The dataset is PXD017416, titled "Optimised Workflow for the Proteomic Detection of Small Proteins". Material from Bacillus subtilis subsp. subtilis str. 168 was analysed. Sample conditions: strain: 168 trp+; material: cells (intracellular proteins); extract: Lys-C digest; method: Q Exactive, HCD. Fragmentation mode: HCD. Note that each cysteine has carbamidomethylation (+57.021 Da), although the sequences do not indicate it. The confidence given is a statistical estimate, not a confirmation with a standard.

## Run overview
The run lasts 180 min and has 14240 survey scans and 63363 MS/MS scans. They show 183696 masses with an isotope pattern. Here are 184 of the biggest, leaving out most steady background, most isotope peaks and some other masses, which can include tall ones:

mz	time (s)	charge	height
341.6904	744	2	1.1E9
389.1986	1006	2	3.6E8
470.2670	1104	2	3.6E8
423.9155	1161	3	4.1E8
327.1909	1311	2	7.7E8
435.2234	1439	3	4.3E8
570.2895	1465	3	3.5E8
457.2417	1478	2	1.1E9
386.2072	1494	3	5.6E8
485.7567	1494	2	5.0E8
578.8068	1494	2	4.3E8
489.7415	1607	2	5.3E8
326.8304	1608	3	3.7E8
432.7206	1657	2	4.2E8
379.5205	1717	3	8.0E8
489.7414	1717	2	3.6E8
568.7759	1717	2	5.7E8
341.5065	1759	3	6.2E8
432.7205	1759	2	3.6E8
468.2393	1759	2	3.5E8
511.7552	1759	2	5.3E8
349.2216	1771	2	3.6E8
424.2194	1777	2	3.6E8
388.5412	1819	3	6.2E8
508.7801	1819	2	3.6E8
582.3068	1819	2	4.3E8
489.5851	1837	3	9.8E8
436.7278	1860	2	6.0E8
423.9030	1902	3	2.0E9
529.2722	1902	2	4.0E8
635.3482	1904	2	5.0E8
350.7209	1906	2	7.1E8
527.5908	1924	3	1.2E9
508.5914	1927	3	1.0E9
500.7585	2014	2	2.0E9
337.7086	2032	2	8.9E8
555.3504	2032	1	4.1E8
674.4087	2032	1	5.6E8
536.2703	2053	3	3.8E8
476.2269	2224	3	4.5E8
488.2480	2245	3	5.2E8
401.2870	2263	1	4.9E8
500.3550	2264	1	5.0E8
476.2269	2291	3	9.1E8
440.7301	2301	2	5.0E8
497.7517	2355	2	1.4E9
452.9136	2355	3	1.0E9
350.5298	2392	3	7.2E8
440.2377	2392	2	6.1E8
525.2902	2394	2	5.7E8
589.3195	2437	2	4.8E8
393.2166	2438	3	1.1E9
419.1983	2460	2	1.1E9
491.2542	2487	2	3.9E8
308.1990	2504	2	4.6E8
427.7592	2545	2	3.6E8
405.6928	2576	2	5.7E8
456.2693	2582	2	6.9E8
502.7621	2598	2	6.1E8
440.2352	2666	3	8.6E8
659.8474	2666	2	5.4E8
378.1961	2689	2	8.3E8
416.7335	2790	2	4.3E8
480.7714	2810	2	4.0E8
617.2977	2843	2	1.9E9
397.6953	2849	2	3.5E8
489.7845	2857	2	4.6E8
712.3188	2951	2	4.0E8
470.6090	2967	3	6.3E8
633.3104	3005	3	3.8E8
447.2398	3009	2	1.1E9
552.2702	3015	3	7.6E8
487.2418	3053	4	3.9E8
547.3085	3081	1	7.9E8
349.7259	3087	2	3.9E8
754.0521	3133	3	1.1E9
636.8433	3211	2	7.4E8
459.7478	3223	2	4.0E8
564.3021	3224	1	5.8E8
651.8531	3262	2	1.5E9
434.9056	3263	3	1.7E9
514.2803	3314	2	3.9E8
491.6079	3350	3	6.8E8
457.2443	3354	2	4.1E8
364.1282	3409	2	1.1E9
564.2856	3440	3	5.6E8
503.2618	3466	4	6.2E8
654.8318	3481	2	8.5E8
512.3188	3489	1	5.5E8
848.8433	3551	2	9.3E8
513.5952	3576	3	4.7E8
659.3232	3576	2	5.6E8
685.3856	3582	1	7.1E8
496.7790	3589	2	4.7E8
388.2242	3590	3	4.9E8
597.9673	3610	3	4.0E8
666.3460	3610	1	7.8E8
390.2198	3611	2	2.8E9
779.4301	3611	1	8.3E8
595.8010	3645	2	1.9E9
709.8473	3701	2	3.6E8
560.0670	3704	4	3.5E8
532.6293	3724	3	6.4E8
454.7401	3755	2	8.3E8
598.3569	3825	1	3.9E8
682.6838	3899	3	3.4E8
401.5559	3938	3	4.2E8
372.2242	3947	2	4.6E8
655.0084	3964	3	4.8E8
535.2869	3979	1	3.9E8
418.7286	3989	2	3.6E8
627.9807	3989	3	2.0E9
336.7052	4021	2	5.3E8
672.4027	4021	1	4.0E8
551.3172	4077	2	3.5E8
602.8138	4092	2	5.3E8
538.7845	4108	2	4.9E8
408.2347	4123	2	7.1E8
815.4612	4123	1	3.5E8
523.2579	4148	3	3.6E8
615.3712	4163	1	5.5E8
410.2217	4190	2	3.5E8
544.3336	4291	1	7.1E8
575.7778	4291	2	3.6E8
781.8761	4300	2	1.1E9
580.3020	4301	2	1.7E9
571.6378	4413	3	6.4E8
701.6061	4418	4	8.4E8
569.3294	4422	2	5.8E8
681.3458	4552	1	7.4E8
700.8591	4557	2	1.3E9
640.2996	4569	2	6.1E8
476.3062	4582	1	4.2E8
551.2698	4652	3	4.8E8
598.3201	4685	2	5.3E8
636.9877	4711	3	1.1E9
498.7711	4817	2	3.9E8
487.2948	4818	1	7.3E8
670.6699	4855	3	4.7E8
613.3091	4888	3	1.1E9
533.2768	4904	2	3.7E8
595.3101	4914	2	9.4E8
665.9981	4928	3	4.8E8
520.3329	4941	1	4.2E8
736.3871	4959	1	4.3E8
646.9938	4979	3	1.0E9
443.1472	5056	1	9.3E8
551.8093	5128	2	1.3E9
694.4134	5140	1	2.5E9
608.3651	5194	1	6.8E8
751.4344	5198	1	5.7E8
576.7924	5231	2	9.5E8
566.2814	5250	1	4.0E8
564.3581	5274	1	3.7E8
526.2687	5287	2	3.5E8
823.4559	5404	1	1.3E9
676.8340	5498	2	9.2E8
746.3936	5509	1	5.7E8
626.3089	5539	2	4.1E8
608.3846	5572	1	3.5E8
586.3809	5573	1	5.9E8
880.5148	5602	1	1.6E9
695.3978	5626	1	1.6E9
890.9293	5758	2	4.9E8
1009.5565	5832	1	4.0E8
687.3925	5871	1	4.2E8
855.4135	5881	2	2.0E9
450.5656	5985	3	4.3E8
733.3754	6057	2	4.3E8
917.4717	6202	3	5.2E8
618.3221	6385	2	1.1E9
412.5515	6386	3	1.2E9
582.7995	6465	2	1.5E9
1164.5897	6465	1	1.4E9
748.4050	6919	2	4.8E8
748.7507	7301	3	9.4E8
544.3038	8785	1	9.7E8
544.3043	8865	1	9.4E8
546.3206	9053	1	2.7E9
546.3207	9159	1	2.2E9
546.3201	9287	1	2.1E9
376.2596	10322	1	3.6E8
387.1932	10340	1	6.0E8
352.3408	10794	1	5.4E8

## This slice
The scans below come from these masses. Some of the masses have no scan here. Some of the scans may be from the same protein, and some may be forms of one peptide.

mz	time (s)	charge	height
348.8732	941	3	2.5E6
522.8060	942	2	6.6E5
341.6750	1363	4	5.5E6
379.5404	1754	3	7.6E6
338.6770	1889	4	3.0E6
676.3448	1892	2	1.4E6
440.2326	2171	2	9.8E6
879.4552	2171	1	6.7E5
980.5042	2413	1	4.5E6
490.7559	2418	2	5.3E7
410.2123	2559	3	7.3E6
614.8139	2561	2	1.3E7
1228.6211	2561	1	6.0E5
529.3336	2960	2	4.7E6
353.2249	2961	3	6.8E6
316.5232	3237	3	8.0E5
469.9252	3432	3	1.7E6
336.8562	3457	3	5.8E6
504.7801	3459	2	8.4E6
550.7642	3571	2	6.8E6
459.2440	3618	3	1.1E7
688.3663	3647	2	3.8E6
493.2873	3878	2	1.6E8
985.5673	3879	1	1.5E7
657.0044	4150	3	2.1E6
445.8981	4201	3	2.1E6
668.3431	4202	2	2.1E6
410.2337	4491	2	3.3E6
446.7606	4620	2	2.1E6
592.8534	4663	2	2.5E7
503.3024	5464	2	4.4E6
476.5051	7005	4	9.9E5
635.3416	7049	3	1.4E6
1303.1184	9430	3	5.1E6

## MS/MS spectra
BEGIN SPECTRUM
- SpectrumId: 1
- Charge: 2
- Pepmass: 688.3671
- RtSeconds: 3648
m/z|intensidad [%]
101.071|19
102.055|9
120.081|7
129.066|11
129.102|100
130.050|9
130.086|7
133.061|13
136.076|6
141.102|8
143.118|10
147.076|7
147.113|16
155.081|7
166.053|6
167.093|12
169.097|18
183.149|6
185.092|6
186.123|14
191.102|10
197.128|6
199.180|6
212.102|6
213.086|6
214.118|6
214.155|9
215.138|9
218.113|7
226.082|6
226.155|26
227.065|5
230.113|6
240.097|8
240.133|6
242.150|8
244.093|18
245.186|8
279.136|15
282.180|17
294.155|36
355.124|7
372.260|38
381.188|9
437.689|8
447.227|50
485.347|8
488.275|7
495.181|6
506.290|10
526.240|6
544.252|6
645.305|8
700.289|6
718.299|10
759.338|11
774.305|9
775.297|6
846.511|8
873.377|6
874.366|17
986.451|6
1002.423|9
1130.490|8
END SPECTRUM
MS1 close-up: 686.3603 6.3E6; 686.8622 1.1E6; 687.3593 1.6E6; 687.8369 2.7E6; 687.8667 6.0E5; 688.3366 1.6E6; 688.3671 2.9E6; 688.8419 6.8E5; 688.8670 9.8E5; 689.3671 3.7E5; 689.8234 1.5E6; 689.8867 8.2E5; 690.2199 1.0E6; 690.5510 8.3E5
Candidate sequences:
1. QENGTFDVLPKK (80%)
2. something else (20%)
Peak annotations: [(101.071, "a1"), (102.055, "Imm-E"), (120.081, "Imm-F"), (129.102, "y1-18"), (130.086, "y1-17"), (147.113, "y1"), (230.113, "a2"), (240.097, "b2-18"), (355.124, "b3-17"), (372.260, "y3"), (485.347, "y4"), (774.305, "b7-18"), (775.297, "b7-17"), (846.511, "y7"), (873.377, "b8-18"), (874.366, "b8-17"), (986.451, "b9-18")]

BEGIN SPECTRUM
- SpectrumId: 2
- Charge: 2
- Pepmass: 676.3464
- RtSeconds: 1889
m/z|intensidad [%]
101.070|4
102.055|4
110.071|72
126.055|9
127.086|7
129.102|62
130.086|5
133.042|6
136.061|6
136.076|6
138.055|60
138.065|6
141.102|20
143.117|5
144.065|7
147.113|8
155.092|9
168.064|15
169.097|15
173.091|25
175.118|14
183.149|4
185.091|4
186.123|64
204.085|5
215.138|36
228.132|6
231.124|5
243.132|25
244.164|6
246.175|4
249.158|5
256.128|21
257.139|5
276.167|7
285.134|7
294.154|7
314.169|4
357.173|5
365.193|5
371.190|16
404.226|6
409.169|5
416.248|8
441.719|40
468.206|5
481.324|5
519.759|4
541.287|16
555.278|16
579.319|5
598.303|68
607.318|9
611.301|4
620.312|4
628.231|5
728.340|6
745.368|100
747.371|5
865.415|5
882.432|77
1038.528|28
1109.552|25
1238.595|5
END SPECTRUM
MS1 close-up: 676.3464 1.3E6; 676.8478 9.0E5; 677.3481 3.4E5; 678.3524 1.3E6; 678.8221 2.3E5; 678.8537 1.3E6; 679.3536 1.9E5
Candidate sequences:
1. LEAGVHFGHQTR (99%)
Peak annotations: [(101.070, "Imm-Q"), (102.055, "Imm-E"), (110.071, "Imm-H"), (175.118, "y1"), (215.138, "a2"), (228.132, "AGV internal"), (243.132, "b2"), (257.139, "HF-28 internal"), (276.167, "y2"), (285.134, "HF internal"), (294.154, "GVH internal"), (314.169, "b3"), (357.173, "EAGV internal"), (365.193, "AGVH internal"), (371.190, "b4"), (404.226, "y3"), (441.719, "y7^2"), (519.759, "y9^2"), (541.287, "y4"), (555.278, "y10^2"), (579.319, "a6"), (598.303, "y5"), (607.318, "b6"), (728.340, "y6-17"), (745.368, "y6"), (882.432, "y7"), (1038.528, "y9"), (1109.552, "y10"), (1238.595, "y11")]

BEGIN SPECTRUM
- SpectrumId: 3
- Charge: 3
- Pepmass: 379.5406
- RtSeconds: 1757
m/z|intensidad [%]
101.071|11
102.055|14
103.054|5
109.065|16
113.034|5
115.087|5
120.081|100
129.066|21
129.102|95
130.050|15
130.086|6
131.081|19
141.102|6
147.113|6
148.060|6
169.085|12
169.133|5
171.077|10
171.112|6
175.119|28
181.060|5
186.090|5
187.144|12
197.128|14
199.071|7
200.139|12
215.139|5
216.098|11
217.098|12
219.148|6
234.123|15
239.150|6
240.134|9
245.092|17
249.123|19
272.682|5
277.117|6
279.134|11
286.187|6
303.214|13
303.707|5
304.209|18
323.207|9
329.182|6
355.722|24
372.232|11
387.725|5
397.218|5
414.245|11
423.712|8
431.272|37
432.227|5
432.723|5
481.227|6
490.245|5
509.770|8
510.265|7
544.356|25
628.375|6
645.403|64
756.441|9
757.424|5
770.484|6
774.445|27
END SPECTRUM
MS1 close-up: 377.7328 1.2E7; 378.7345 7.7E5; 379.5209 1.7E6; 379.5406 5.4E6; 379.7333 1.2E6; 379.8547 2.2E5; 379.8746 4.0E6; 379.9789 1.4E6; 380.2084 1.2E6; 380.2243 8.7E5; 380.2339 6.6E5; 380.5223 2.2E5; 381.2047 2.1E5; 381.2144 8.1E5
Candidate sequences:
1. TNFETIQKR (99%)
Peak annotations: [(101.071, "Imm-Q"), (102.055, "Imm-E"), (120.081, "Imm-F"), (175.119, "y1"), (187.144, "TI-28 internal"), (197.128, "TI-18 internal"), (199.071, "b2-17"), (215.139, "TI internal"), (216.098, "b2"), (249.123, "FE-28 internal"), (272.682, "y4^2"), (277.117, "FE internal"), (286.187, "y2-17"), (303.214, "y2"), (323.207, "y5^2"), (387.725, "y6^2"), (414.245, "y3-17"), (431.272, "y3"), (509.770, "y8-17^2"), (544.356, "y4"), (628.375, "y5-17"), (645.403, "y5"), (756.441, "y6-18"), (757.424, "y6-17"), (774.445, "y6")]

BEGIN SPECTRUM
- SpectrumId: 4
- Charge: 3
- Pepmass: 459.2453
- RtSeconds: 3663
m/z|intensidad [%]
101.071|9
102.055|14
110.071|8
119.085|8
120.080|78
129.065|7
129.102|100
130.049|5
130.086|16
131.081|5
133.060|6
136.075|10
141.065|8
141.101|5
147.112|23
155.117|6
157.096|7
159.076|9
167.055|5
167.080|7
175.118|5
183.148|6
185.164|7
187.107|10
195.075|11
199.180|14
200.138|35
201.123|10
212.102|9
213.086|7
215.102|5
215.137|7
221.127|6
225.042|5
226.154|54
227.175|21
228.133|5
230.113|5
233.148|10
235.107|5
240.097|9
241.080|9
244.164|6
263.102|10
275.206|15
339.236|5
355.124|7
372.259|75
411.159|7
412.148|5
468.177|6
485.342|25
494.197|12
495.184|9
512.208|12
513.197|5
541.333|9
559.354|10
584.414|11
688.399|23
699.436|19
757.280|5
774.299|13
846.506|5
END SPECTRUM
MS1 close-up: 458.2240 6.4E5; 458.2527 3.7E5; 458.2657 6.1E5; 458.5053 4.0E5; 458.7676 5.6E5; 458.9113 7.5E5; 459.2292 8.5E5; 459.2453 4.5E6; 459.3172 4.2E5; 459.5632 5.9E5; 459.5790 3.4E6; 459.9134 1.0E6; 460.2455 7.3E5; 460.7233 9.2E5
Candidate sequences:
1. QENGTFDVLPKK (99%)
Peak annotations: [(101.071, "a1"), (102.055, "Imm-E"), (120.080, "Imm-F"), (129.102, "y1-18"), (130.086, "y1-17"), (147.112, "y1"), (230.113, "a2"), (240.097, "b2-18"), (241.080, "b2-17"), (275.206, "y2"), (339.236, "LPK internal"), (355.124, "b3-17"), (372.259, "y3"), (411.159, "b4-18"), (412.148, "b4-17"), (485.342, "y4"), (512.208, "b5-18"), (513.197, "b5-17"), (584.414, "y5"), (699.436, "y6"), (774.299, "b7-18"), (846.506, "y7")]

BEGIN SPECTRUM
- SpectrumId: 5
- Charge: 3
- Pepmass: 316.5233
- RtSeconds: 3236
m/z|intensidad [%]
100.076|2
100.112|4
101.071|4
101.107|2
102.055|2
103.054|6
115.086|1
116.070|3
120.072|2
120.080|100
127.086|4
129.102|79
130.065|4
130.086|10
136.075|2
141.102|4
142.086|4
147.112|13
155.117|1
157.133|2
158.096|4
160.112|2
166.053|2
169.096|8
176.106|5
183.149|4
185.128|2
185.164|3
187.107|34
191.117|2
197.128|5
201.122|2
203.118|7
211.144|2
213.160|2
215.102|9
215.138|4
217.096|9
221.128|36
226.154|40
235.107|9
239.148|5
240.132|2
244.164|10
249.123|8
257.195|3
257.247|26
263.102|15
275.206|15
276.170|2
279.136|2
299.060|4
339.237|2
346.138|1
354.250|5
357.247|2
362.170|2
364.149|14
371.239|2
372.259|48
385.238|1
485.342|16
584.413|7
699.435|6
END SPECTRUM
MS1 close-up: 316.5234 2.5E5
Compared with scan 4, the neutral mass is about 428.17 Da lighter. Shared peaks include scan 4's y1, y2, y3, y4, y5 and y6.
Candidate sequences:
1. TFDVLPKK (99%)
Peak annotations: [(101.107, "Imm-K"), (120.080, "Imm-F"), (129.102, "y1-18"), (130.086, "y1-17"), (147.112, "y1"), (183.149, "LP-28 internal"), (185.164, "VL-28 internal"), (187.107, "DV-28 internal"), (211.144, "LP internal"), (213.160, "VL internal"), (215.102, "DV internal"), (221.128, "a2"), (226.154, "PK internal"), (235.107, "FD-28 internal"), (249.123, "b2"), (257.195, "y2-18"), (263.102, "FD internal"), (275.206, "y2"), (339.237, "LPK internal"), (346.138, "b3-18"), (354.250, "y3-18"), (362.170, "FDV internal"), (364.149, "b3"), (372.259, "y3"), (485.342, "y4"), (584.413, "y5"), (699.435, "y6")]

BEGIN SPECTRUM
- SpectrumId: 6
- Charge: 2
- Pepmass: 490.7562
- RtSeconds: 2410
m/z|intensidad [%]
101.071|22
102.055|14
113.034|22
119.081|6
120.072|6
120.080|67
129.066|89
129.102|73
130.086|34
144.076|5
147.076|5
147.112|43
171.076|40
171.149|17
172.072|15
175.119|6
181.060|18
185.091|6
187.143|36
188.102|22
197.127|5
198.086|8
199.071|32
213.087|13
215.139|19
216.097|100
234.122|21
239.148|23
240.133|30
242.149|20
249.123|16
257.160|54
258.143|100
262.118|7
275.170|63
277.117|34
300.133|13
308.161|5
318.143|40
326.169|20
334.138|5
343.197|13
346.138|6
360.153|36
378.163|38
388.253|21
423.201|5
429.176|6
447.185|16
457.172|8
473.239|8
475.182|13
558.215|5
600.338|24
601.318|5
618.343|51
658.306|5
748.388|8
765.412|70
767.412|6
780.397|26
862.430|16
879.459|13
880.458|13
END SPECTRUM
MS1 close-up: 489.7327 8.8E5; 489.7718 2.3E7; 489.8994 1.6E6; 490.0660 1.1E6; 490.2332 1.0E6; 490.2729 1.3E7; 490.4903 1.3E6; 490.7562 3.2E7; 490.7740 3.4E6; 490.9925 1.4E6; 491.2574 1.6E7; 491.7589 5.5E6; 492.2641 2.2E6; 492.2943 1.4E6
Relative to scan 3, this peptide measures about 156.10 Da lighter. The peaks in common include scan 3's b2. Shifted by that mass: scan 3's y2 to 147.112 (y1 here), y3 to 275.170 (y2 here), y4 to 388.253 (y3 here), y6 to 618.343 (y5 here).
Candidate sequences:
1. TNFETIQK (99%)
Peak annotations: [(101.071, "Imm-Q"), (102.055, "Imm-E"), (120.080, "Imm-F"), (129.102, "y1-18"), (130.086, "y1-17"), (147.112, "y1"), (187.143, "TI-28 internal"), (188.102, "a2"), (197.127, "TI-18 internal"), (198.086, "b2-18"), (199.071, "b2-17"), (215.139, "TI internal"), (216.097, "b2"), (234.122, "NF-28 internal"), (242.149, "IQ internal"), (249.123, "FE-28 internal"), (257.160, "y2-18"), (258.143, "y2-17"), (262.118, "NF internal"), (275.170, "y2"), (277.117, "FE internal"), (343.197, "TIQ internal"), (346.138, "b3-17"), (360.153, "FET-18 internal"), (378.163, "FET internal"), (388.253, "y3"), (475.182, "b4-17"), (600.338, "y5-18"), (601.318, "y5-17"), (618.343, "y5"), (748.388, "y6-17"), (765.412, "y6"), (862.430, "y7-17"), (879.459, "y7"), (880.458, "y7 13C")]

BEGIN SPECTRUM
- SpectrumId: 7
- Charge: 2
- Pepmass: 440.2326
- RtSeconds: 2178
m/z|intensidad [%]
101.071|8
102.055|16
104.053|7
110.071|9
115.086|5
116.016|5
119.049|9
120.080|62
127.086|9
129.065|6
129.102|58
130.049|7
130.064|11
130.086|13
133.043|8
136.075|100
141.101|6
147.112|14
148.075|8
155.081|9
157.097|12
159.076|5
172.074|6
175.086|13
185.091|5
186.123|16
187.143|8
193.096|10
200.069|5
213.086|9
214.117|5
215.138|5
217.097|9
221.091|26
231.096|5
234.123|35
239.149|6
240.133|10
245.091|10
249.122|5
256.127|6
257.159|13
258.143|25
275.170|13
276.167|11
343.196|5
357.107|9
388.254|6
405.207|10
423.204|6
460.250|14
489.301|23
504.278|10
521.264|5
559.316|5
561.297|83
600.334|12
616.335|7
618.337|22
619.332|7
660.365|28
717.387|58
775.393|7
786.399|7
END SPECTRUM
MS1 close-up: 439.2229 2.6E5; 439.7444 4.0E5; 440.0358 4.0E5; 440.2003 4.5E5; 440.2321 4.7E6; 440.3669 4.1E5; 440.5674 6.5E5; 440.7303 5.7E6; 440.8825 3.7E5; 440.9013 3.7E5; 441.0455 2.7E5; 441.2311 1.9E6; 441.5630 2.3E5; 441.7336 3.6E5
Against scan 6, this peptide measures about 101.05 Da lighter. Recurring here: that scan's y1, y2, y3 and y5.
Candidate sequences:
1. NFETIQK (99%)
Peak annotations: [(101.071, "Imm-Q"), (102.055, "Imm-E"), (120.080, "Imm-F"), (129.102, "y1-18"), (130.086, "y1-17"), (147.112, "y1"), (234.123, "a2"), (245.091, "b2-17"), (257.159, "y2-18"), (258.143, "y2-17"), (275.170, "y2"), (343.196, "TIQ internal"), (388.254, "y3"), (489.301, "y4"), (600.334, "y5-18"), (618.337, "y5")]

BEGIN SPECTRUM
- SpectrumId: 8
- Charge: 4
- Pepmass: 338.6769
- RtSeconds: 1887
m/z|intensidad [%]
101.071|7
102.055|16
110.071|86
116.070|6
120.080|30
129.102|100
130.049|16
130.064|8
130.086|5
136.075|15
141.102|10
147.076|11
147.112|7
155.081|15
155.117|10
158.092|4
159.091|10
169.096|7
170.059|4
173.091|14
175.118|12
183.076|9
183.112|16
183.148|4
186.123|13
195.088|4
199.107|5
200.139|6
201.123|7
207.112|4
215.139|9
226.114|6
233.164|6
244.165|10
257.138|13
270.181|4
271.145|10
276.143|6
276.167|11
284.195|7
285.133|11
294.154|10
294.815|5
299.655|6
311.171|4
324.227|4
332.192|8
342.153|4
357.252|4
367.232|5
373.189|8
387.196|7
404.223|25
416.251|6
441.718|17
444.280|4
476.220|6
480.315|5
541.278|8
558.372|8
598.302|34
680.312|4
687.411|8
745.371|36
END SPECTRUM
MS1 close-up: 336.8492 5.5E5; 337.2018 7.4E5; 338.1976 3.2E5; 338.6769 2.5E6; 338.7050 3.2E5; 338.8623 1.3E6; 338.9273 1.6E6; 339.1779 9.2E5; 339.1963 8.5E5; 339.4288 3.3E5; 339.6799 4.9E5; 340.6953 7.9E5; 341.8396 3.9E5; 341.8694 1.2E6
Same neutral mass as scan 2, at another charge and at about the same time. Recurring here: that scan's y1, y2, y3, y4, y5, y6 and y7^2.
Candidate sequences:
1. LEAGVHFGHQTR (99%)
Peak annotations: [(101.071, "Imm-Q"), (102.055, "Imm-E"), (110.071, "Imm-H"), (120.080, "Imm-F"), (158.092, "y1-17"), (175.118, "y1"), (215.139, "a2"), (271.145, "y4^2"), (276.167, "y2"), (294.154, "GVH internal"), (294.815, "y7^3"), (299.655, "y5^2"), (342.153, "HFG internal"), (373.189, "y6^2"), (387.196, "y3-17"), (404.223, "y3"), (441.718, "y7^2"), (541.278, "y4"), (598.302, "y5"), (745.371, "y6")]

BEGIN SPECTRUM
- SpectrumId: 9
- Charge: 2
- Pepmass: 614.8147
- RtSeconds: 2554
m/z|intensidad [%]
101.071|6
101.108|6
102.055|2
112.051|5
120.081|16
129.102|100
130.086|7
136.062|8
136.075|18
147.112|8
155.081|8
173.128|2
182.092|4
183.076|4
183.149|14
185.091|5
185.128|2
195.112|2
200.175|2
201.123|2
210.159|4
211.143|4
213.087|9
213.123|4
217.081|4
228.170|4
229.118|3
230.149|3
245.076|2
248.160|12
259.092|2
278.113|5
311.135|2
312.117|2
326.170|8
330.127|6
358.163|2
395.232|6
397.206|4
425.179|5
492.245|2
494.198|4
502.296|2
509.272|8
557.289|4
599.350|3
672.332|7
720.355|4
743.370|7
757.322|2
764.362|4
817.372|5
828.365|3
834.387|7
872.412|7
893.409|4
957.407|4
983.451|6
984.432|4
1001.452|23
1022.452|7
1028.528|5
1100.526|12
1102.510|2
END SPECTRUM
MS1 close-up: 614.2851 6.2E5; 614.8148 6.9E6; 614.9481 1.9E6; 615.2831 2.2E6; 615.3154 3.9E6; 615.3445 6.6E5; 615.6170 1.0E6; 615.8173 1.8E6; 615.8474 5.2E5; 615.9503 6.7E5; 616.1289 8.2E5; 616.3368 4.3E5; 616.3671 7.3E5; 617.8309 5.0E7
Candidate sequences:
1. KVEEAYNFTK (99%)
Peak annotations: [(101.108, "a1"), (102.055, "Imm-E"), (120.081, "Imm-F"), (129.102, "y1-18"), (130.086, "y1-17"), (136.075, "Imm-Y"), (147.112, "y1"), (200.175, "a2"), (201.123, "VE-28 internal"), (210.159, "b2-18"), (211.143, "b2-17"), (228.170, "b2"), (229.118, "VE internal"), (230.149, "y2-18"), (248.160, "y2"), (259.092, "EE internal"), (278.113, "YN internal"), (312.117, "EEA-18 internal"), (330.127, "EEA internal"), (425.179, "YNF internal"), (492.245, "y4-17"), (509.272, "y4"), (557.289, "b5"), (672.332, "y5"), (720.355, "b6"), (743.370, "y6"), (817.372, "b7-17"), (872.412, "y7"), (983.451, "y8-18"), (984.432, "y8-17"), (1001.452, "y8"), (1100.526, "y9")]

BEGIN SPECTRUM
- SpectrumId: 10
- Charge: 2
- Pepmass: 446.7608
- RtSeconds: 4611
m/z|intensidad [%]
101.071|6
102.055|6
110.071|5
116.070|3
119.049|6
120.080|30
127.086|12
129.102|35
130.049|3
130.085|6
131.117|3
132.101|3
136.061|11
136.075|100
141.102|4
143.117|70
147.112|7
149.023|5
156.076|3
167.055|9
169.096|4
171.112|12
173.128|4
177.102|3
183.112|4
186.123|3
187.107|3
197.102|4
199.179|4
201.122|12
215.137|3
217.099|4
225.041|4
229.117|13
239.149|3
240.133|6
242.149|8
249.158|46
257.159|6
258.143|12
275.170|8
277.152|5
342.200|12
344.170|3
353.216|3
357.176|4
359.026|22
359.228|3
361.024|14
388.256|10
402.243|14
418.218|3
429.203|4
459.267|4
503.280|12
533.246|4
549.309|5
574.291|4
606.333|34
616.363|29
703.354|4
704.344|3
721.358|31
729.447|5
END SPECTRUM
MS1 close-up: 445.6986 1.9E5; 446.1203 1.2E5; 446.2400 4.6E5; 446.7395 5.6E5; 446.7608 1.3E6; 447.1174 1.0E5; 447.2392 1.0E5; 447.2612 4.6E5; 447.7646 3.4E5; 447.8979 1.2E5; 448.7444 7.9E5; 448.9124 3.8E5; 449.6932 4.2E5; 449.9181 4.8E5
Candidate sequences:
1. YIIDLQK (99%)
Peak annotations: [(101.071, "Imm-Q"), (129.102, "y1-18"), (130.085, "y1-17"), (136.075, "Imm-Y"), (147.112, "y1"), (249.158, "a2"), (257.159, "y2-18"), (258.143, "y2-17"), (275.170, "y2"), (277.152, "b2"), (342.200, "IID internal"), (357.176, "DLQ internal"), (388.256, "y3"), (503.280, "y4"), (616.363, "y5"), (729.447, "y6")]

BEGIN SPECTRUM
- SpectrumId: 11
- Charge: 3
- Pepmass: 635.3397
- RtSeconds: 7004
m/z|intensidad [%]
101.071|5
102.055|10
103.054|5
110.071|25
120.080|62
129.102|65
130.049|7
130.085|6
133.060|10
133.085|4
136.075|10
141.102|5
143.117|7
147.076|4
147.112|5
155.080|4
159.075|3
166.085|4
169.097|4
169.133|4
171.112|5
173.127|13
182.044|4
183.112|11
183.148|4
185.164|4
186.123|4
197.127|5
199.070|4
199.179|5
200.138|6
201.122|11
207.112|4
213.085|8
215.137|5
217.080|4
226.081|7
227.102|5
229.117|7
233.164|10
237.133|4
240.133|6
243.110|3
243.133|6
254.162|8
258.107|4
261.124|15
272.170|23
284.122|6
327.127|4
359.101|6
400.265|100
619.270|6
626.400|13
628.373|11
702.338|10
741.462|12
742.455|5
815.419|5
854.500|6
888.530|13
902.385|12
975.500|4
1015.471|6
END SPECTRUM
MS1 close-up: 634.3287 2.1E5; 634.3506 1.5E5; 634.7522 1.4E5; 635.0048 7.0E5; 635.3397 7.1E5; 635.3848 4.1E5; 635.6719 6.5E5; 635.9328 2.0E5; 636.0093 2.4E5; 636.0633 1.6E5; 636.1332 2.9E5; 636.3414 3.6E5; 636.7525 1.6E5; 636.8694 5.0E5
Candidate sequences:
1. DM[Oxidation]KDLPDALFIIDPRK via the M+1 peak (90%)
Peak annotations: [(120.080, "Imm-F"), (129.102, "y1-18"), (130.085, "y1-17"), (147.112, "y1"), (199.070, "b2-64"), (284.122, "PDA internal"), (400.265, "y3"), (619.270, "b5"), (628.373, "y5"), (741.462, "y6"), (888.530, "y7"), (902.385, "b8"), (1015.471, "b9")]

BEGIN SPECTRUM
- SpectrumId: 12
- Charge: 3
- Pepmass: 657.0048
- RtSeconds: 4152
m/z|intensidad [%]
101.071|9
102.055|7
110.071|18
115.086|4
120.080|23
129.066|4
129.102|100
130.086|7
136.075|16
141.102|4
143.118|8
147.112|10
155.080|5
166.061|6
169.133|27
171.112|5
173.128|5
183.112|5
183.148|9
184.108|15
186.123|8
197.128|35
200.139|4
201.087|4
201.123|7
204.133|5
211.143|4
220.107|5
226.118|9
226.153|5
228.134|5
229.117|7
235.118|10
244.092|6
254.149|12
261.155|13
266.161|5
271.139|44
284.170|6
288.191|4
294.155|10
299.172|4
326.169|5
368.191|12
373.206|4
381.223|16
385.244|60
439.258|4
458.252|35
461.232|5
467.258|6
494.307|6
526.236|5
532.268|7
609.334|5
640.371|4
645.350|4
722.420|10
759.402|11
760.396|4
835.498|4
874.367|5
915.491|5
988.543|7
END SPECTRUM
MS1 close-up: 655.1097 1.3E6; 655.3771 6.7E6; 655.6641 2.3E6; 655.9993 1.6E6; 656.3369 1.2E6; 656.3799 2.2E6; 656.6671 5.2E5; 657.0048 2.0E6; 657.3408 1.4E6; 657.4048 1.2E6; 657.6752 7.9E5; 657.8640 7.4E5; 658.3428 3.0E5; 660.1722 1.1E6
Candidate sequences:
1. KVEEAYNFTKNLAAEGGK (90%)
Peak annotations: [(102.055, "Imm-E"), (120.080, "Imm-F"), (129.102, "y1-18"), (130.086, "y1-17"), (136.075, "Imm-Y"), (147.112, "y1"), (186.123, "y2-18"), (204.133, "y2"), (211.143, "b2-17"), (235.118, "b4-17^2"), (261.155, "y3"), (461.232, "y5"), (532.268, "y6"), (645.350, "y7"), (759.402, "y8"), (988.543, "y10")]

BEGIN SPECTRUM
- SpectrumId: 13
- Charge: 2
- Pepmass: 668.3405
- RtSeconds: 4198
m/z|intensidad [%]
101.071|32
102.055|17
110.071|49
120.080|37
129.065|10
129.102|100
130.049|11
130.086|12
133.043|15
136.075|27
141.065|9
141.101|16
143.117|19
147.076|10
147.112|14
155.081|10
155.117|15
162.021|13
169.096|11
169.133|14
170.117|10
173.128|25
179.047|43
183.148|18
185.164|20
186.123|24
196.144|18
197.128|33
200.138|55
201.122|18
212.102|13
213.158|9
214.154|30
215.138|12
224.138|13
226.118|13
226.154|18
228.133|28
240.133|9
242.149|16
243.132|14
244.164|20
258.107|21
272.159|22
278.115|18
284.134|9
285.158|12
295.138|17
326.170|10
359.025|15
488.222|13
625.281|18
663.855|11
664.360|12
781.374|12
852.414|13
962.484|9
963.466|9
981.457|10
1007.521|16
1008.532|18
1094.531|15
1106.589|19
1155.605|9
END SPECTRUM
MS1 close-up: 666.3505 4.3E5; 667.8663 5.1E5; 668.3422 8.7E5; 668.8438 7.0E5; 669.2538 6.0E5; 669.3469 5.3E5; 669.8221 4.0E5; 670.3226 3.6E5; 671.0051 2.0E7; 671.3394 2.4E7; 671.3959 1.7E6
Candidate sequences:
1. QLLEAGVHFGHQ (90%)
Peak annotations: [(101.071, "a1"), (102.055, "Imm-E"), (110.071, "Imm-H"), (120.080, "Imm-F"), (129.065, "y1-18"), (130.049, "y1-17"), (147.076, "y1"), (214.154, "a2"), (224.138, "b2-18"), (228.133, "AGV internal"), (242.149, "b2"), (258.107, "EAG internal"), (284.134, "y2"), (488.222, "y4"), (625.281, "y5"), (781.374, "y7"), (852.414, "y8"), (981.457, "y9"), (1094.531, "y10")]

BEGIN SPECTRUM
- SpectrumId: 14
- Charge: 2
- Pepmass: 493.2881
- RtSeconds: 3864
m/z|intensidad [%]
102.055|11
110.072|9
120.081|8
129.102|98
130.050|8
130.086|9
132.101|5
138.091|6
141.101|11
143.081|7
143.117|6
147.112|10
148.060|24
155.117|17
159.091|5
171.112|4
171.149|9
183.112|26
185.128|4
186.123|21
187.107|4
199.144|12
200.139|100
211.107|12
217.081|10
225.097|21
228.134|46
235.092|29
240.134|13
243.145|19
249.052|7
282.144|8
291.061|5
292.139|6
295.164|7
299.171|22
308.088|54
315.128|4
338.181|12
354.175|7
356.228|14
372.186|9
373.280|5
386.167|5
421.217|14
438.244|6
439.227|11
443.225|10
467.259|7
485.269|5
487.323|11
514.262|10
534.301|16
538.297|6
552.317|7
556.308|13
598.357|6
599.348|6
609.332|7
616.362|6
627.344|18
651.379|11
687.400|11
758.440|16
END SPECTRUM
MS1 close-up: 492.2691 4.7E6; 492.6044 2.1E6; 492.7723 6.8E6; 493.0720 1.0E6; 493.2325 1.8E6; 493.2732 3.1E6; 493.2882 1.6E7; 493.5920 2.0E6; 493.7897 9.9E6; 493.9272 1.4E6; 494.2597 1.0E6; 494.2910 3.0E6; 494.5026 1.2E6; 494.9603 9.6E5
Candidate sequences:
1. NLAAEGGKIL (99%)
Peak annotations: [(102.055, "Imm-E"), (132.101, "y1"), (200.139, "a2"), (211.107, "b2-17"), (228.134, "b2"), (243.145, "GGK internal"), (282.144, "b3-17"), (299.171, "b3"), (315.128, "AEGG internal"), (356.228, "GGKI internal"), (372.186, "EGGK internal"), (373.280, "y3"), (487.323, "y5"), (598.357, "y6-18"), (616.362, "y6"), (687.400, "y7"), (758.440, "y8")]

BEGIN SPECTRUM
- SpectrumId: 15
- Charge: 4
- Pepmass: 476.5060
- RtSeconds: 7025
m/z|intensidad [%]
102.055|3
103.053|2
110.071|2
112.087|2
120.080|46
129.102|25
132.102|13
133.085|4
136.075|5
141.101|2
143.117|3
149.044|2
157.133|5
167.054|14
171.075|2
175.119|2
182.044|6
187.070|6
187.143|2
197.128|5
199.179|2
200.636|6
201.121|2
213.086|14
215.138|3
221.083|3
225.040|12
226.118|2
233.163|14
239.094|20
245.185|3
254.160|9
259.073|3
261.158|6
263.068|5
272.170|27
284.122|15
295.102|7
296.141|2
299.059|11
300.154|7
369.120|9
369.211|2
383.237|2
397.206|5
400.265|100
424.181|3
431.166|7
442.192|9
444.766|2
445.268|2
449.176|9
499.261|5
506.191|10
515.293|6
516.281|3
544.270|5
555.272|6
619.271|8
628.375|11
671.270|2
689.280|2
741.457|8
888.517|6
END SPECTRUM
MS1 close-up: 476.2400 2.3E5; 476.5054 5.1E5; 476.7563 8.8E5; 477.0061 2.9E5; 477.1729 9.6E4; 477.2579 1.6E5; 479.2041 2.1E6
Candidate sequences:
1. DM[Oxidation]KDLPDALFIIDPRK (99%)
Peak annotations: [(112.087, "Imm-R-17"), (120.080, "Imm-F"), (129.102, "y1-18"), (200.636, "y3^2"), (263.068, "b2"), (284.122, "PDA internal"), (300.154, "DAL internal"), (383.237, "y3-17"), (397.206, "LPDA internal"), (400.265, "y3"), (442.192, "b4-64"), (444.766, "y7^2"), (445.268, "y7^2 13C"), (506.191, "b4"), (515.293, "y4"), (544.270, "PDALF internal"), (555.272, "b5-64"), (619.271, "b5"), (628.375, "y5"), (741.457, "y6"), (888.517, "y7")]

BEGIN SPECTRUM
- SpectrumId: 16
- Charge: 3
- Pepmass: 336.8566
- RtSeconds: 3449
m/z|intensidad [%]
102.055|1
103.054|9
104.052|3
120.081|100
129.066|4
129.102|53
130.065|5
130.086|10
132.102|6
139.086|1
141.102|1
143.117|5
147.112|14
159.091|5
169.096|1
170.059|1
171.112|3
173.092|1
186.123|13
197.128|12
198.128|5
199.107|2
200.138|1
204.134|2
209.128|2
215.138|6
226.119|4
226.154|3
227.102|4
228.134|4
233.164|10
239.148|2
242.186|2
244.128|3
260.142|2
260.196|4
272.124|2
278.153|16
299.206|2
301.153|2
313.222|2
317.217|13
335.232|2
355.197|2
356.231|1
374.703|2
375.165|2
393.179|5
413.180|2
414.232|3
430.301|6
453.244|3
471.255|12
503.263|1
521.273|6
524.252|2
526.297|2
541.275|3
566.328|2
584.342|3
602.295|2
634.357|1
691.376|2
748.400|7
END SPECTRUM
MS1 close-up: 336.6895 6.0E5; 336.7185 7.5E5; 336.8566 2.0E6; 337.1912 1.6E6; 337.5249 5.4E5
Candidate sequences:
1. FLGGIKDMK (99%)
Peak annotations: [(104.052, "Imm-M"), (120.081, "Imm-F"), (129.102, "y1-18"), (130.086, "y1-17"), (143.117, "LG-28 internal"), (147.112, "y1"), (171.112, "LG internal"), (228.134, "LGG internal"), (233.164, "a2"), (242.186, "IK internal"), (244.128, "KD internal"), (260.142, "y2-18"), (278.153, "y2"), (299.206, "GIK internal"), (356.231, "GGIK internal"), (374.703, "y7^2"), (375.165, "y3-18"), (393.179, "y3"), (414.232, "GIKD internal"), (503.263, "y4-18"), (521.273, "y4"), (634.357, "y5"), (691.376, "y6"), (748.400, "y7")]

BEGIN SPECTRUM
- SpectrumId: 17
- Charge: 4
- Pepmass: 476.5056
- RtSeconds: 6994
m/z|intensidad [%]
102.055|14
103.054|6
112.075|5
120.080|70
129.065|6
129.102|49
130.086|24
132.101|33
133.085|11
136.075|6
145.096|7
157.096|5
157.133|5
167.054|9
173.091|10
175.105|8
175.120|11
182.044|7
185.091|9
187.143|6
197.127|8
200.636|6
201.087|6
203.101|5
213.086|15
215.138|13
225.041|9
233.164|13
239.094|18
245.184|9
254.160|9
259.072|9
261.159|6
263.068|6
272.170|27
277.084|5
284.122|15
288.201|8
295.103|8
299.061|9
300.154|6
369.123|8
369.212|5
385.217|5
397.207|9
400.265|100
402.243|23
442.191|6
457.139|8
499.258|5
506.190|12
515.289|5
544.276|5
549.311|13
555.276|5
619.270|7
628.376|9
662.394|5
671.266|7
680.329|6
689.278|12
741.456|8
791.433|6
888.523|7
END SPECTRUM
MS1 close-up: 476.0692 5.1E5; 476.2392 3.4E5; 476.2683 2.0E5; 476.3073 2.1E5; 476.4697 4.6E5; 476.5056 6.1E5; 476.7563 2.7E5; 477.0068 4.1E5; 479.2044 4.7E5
Same precursor as scan 15. Shared peaks include scan 15's b4, b5, y3, y3^2, y4, y5, y6 and y7.
Candidate sequences:
1. DM[Oxidation]KDLPDALFIIDPRK (99%)
Peak annotations: [(120.080, "Imm-F"), (129.102, "y1-18"), (130.086, "y1-17"), (200.636, "y3^2"), (263.068, "b2"), (284.122, "PDA internal"), (300.154, "DAL internal"), (397.207, "LPDA internal"), (400.265, "y3"), (442.191, "b4-64"), (506.190, "b4"), (515.289, "y4"), (544.276, "PDALF internal"), (555.276, "b5-64"), (619.270, "b5"), (628.376, "y5"), (741.456, "y6"), (888.523, "y7")]

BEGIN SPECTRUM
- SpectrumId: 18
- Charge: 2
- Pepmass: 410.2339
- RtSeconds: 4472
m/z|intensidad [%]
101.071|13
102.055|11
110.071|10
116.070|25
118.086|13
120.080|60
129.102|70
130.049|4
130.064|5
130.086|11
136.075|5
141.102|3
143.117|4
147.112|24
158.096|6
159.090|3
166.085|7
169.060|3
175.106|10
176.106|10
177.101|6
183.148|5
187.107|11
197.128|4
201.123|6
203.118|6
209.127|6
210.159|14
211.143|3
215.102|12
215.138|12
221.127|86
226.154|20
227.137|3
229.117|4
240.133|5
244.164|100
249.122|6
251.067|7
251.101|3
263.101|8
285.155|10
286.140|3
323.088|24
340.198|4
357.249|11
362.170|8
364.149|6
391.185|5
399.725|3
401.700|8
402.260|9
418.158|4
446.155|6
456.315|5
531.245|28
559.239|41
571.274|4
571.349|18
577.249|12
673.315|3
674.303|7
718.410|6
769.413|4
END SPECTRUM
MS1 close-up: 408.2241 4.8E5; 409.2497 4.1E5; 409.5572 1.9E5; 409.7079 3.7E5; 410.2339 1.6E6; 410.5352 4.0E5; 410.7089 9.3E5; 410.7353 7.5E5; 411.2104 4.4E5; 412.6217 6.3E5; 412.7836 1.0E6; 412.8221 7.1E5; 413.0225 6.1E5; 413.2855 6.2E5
Against scan 5, this peptide measures about 128.09 Da lighter. Shared peaks include scan 5's b2, b3 and y1. Moved by the same mass: that scan's y3 to 244.164 (y2 here), y4 to 357.249 (y3 here), y5 to 456.315 (y4 here).
Candidate sequences:
1. TFDVLPK (99%)
Peak annotations: [(120.080, "Imm-F"), (129.102, "y1-18"), (130.086, "y1-17"), (147.112, "y1"), (221.127, "a2"), (226.154, "y2-18"), (227.137, "y2-17"), (244.164, "y2"), (249.122, "b2"), (357.249, "y3"), (362.170, "FDV internal"), (364.149, "b3"), (456.315, "y4"), (718.410, "y6")]

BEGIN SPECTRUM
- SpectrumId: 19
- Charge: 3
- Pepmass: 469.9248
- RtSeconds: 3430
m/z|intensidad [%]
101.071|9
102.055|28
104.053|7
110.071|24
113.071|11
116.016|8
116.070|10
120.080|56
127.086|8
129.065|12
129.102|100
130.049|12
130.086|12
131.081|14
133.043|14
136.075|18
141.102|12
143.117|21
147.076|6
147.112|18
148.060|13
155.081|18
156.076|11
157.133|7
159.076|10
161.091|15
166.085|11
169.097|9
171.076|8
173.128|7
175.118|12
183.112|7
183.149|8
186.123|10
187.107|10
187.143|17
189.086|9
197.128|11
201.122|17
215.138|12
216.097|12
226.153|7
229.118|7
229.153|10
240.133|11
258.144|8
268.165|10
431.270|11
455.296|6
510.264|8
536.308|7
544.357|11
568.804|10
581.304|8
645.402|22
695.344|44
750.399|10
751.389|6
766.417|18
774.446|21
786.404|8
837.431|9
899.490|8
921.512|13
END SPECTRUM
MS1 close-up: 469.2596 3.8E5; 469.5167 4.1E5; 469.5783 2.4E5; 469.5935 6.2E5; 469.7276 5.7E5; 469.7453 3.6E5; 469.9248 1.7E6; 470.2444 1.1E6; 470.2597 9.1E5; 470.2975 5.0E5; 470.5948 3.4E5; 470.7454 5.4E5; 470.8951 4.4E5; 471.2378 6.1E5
Relative to scan 3, the neutral mass is about 271.15 Da heavier. Recurring here: scan 3's y1, y3, y4, y5 and y6.
Candidate sequences:
1. GTLTNFETIQKR (99%)
Peak annotations: [(101.071, "Imm-Q"), (102.055, "Imm-E"), (120.080, "Imm-F"), (131.081, "a2"), (159.076, "b2"), (175.118, "y1"), (431.270, "y3"), (544.357, "y4"), (568.804, "y9^2"), (645.402, "y5"), (774.446, "y6"), (921.512, "y7")]

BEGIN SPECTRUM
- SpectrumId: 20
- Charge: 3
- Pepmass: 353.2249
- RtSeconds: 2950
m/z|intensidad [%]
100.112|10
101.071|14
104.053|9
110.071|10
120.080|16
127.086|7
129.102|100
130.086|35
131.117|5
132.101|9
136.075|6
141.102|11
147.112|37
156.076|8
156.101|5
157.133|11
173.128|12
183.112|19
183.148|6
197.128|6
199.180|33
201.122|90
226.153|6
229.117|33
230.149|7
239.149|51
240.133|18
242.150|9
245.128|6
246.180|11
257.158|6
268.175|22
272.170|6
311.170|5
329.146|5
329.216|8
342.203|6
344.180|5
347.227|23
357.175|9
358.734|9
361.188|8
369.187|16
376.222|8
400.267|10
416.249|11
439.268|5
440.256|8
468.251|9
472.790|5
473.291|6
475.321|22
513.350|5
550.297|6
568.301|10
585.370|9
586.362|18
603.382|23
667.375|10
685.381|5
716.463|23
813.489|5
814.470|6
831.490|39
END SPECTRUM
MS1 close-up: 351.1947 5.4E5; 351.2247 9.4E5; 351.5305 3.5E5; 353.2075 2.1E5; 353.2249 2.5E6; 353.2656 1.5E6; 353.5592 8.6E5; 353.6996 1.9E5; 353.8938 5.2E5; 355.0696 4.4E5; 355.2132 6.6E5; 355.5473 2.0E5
Candidate sequences:
1. IIDLQKTVK (99%)
Peak annotations: [(101.071, "Imm-Q"), (129.102, "y1-18"), (130.086, "y1-17"), (147.112, "y1"), (199.180, "a2"), (246.180, "y2"), (329.216, "y3-18"), (342.203, "b3"), (347.227, "y3"), (357.175, "DLQ internal"), (358.734, "y6^2"), (416.249, "y7^2"), (472.790, "y8^2"), (475.321, "y4"), (585.370, "y5-18"), (603.382, "y5"), (716.463, "y6"), (814.470, "y7-17"), (831.490, "y7")]

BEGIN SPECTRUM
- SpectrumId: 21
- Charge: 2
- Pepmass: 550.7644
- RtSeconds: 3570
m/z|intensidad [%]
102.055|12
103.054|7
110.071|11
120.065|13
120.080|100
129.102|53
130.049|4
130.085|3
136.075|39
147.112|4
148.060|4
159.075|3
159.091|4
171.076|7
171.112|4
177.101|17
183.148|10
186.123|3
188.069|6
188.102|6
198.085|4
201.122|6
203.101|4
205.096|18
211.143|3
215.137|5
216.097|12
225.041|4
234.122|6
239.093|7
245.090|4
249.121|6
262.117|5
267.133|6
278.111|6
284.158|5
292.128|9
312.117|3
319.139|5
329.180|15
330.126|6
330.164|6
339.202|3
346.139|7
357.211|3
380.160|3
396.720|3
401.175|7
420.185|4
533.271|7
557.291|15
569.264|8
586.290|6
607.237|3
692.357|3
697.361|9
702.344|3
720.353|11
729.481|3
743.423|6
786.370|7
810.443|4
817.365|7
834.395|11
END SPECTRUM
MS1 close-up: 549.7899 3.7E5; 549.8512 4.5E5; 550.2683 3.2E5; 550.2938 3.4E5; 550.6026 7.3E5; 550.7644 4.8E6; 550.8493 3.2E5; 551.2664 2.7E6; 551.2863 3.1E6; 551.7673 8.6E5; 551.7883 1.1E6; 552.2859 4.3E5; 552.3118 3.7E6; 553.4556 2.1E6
Candidate sequences:
1. KVEEAYNFT (99%)
Peak annotations: [(102.055, "y1-18"), (120.065, "y1"), (120.080, "Imm-F"), (136.075, "Imm-Y"), (211.143, "b2-17"), (249.121, "y2-18"), (267.133, "y2"), (312.117, "EEA-18 internal"), (330.126, "EEA internal"), (339.202, "b3-18"), (357.211, "b3"), (557.291, "b5"), (692.357, "a6"), (702.344, "b6-18"), (720.353, "b6"), (817.365, "b7-17"), (834.395, "b7")]

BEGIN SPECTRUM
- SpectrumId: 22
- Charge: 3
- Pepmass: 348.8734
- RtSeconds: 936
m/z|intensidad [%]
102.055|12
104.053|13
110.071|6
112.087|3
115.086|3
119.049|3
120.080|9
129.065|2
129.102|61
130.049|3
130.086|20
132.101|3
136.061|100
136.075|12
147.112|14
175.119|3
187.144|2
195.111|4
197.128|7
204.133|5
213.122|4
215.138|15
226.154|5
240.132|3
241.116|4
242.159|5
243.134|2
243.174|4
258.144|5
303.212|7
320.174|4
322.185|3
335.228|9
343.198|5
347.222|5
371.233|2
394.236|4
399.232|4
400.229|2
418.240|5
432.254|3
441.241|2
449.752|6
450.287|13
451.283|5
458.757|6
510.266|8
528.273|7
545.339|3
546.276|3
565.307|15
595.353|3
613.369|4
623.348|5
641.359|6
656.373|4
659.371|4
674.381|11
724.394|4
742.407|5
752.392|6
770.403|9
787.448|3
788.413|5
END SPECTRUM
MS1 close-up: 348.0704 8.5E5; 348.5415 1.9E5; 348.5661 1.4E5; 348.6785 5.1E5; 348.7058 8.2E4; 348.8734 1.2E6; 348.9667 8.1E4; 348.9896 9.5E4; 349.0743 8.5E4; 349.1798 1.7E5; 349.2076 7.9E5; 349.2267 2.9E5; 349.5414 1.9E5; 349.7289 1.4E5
Candidate sequences:
1. KELERLEK (99%)
Peak annotations: [(102.055, "Imm-E"), (112.087, "Imm-R-17"), (129.102, "y1-18"), (130.086, "y1-17"), (147.112, "y1"), (240.132, "b2-18"), (241.116, "b2-17"), (258.144, "b2"), (320.174, "b5-17^2"), (343.198, "parent-17^3"), (394.236, "y6^2"), (441.241, "b7-17^2"), (449.752, "b7^2"), (458.757, "y7^2"), (545.339, "y4"), (656.373, "b5"), (674.381, "y5")]

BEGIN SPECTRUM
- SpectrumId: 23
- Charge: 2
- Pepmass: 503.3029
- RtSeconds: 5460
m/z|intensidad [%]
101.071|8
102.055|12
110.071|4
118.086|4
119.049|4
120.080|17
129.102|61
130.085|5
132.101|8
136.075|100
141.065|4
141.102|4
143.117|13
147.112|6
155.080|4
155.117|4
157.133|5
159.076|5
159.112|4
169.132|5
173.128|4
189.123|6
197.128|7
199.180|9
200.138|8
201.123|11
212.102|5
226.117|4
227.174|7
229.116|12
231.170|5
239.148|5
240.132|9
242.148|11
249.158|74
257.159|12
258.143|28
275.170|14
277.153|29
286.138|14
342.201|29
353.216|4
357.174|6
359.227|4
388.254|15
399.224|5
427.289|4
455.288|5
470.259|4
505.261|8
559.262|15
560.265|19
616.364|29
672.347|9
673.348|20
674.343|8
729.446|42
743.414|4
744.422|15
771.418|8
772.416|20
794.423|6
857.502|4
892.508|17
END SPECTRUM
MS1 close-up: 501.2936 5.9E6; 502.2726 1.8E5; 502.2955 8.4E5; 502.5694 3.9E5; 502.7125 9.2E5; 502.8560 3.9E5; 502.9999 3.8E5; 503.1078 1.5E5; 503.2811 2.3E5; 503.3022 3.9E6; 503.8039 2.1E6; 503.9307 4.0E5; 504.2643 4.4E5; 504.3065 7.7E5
Against scan 10, the neutral mass is about 113.08 Da heavier. Shared peaks include scan 10's y1, y2, y3, y5 and y6.
Candidate sequences:
1. IYIIDLQK (99%)
Peak annotations: [(101.071, "Imm-Q"), (129.102, "y1-18"), (130.085, "y1-17"), (136.075, "Imm-Y"), (147.112, "y1"), (199.180, "II-28 internal"), (201.123, "ID-28 internal"), (227.174, "II internal"), (229.116, "ID internal"), (242.148, "LQ internal"), (249.158, "a2"), (257.159, "y2-18"), (258.143, "y2-17"), (275.170, "y2"), (277.153, "b2"), (342.201, "IID internal"), (357.174, "DLQ internal"), (388.254, "y3"), (470.259, "IDLQ internal"), (505.261, "YIID internal"), (616.364, "y5"), (729.446, "y6"), (892.508, "y7")]

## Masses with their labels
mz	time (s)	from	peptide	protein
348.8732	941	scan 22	KELERLEK	rpsB
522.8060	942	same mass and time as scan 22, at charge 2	KELERLEK	rpsB
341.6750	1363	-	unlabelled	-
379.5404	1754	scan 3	TNFETIQKR	rpsB
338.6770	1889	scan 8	LEAGVHFGHQTR	rpsB
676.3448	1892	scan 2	LEAGVHFGHQTR	rpsB
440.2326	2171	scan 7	NFETIQK	rpsB
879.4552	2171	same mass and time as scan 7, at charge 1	NFETIQK	rpsB
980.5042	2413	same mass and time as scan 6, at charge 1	TNFETIQK	rpsB
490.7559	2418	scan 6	TNFETIQK	rpsB
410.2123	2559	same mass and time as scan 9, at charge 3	KVEEAYNFTK	rpsB
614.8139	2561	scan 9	KVEEAYNFTK	rpsB
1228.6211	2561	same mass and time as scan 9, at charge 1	KVEEAYNFTK	rpsB
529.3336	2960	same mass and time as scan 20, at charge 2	IIDLQKTVK	rpsB
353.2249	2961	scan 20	IIDLQKTVK	rpsB
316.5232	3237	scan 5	TFDVLPKK	rpsB
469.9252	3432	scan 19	GTLTNFETIQKR	rpsB
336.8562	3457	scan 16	FLGGIKDMK	rpsB
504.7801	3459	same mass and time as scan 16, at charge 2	FLGGIKDMK	rpsB
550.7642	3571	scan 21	KVEEAYNFT	rpsB
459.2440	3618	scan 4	QENGTFDVLPKK	rpsB
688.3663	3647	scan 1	QENGTFDVLPKK (uncertain)	rpsB, if the peptide is right
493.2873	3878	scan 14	NLAAEGGKIL	rpsB
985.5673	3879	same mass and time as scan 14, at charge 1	NLAAEGGKIL	rpsB
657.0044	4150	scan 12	KVEEAYNFTKNLAAEGGK	rpsB
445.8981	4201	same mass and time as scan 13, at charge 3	QLLEAGVHFGHQ	rpsB
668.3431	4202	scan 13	QLLEAGVHFGHQ	rpsB
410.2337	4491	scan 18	TFDVLPK	rpsB
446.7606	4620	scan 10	YIIDLQK	rpsB
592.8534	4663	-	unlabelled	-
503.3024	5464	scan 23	IYIIDLQK	rpsB
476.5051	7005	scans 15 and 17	DM[Oxidation]KDLPDALFIIDPRK	rpsB
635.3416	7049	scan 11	DM[Oxidation]KDLPDALFIIDPRK via the M+1 peak	rpsB
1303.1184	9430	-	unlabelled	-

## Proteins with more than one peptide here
- Scans 2, 3, 4, 5, 6, 7, 8, 9, 10, 11, 12, 13, 14, 15, 16, 17, 18, 19, 20, 21, 22 and 23: 19 peptides of Small ribosomal subunit protein uS2 (rpsB, P21464). These scans cover residues 8-21, 38-68, 99-110, 121-132 and 139-168 of its 246 residues. Scan 1 may belong here too.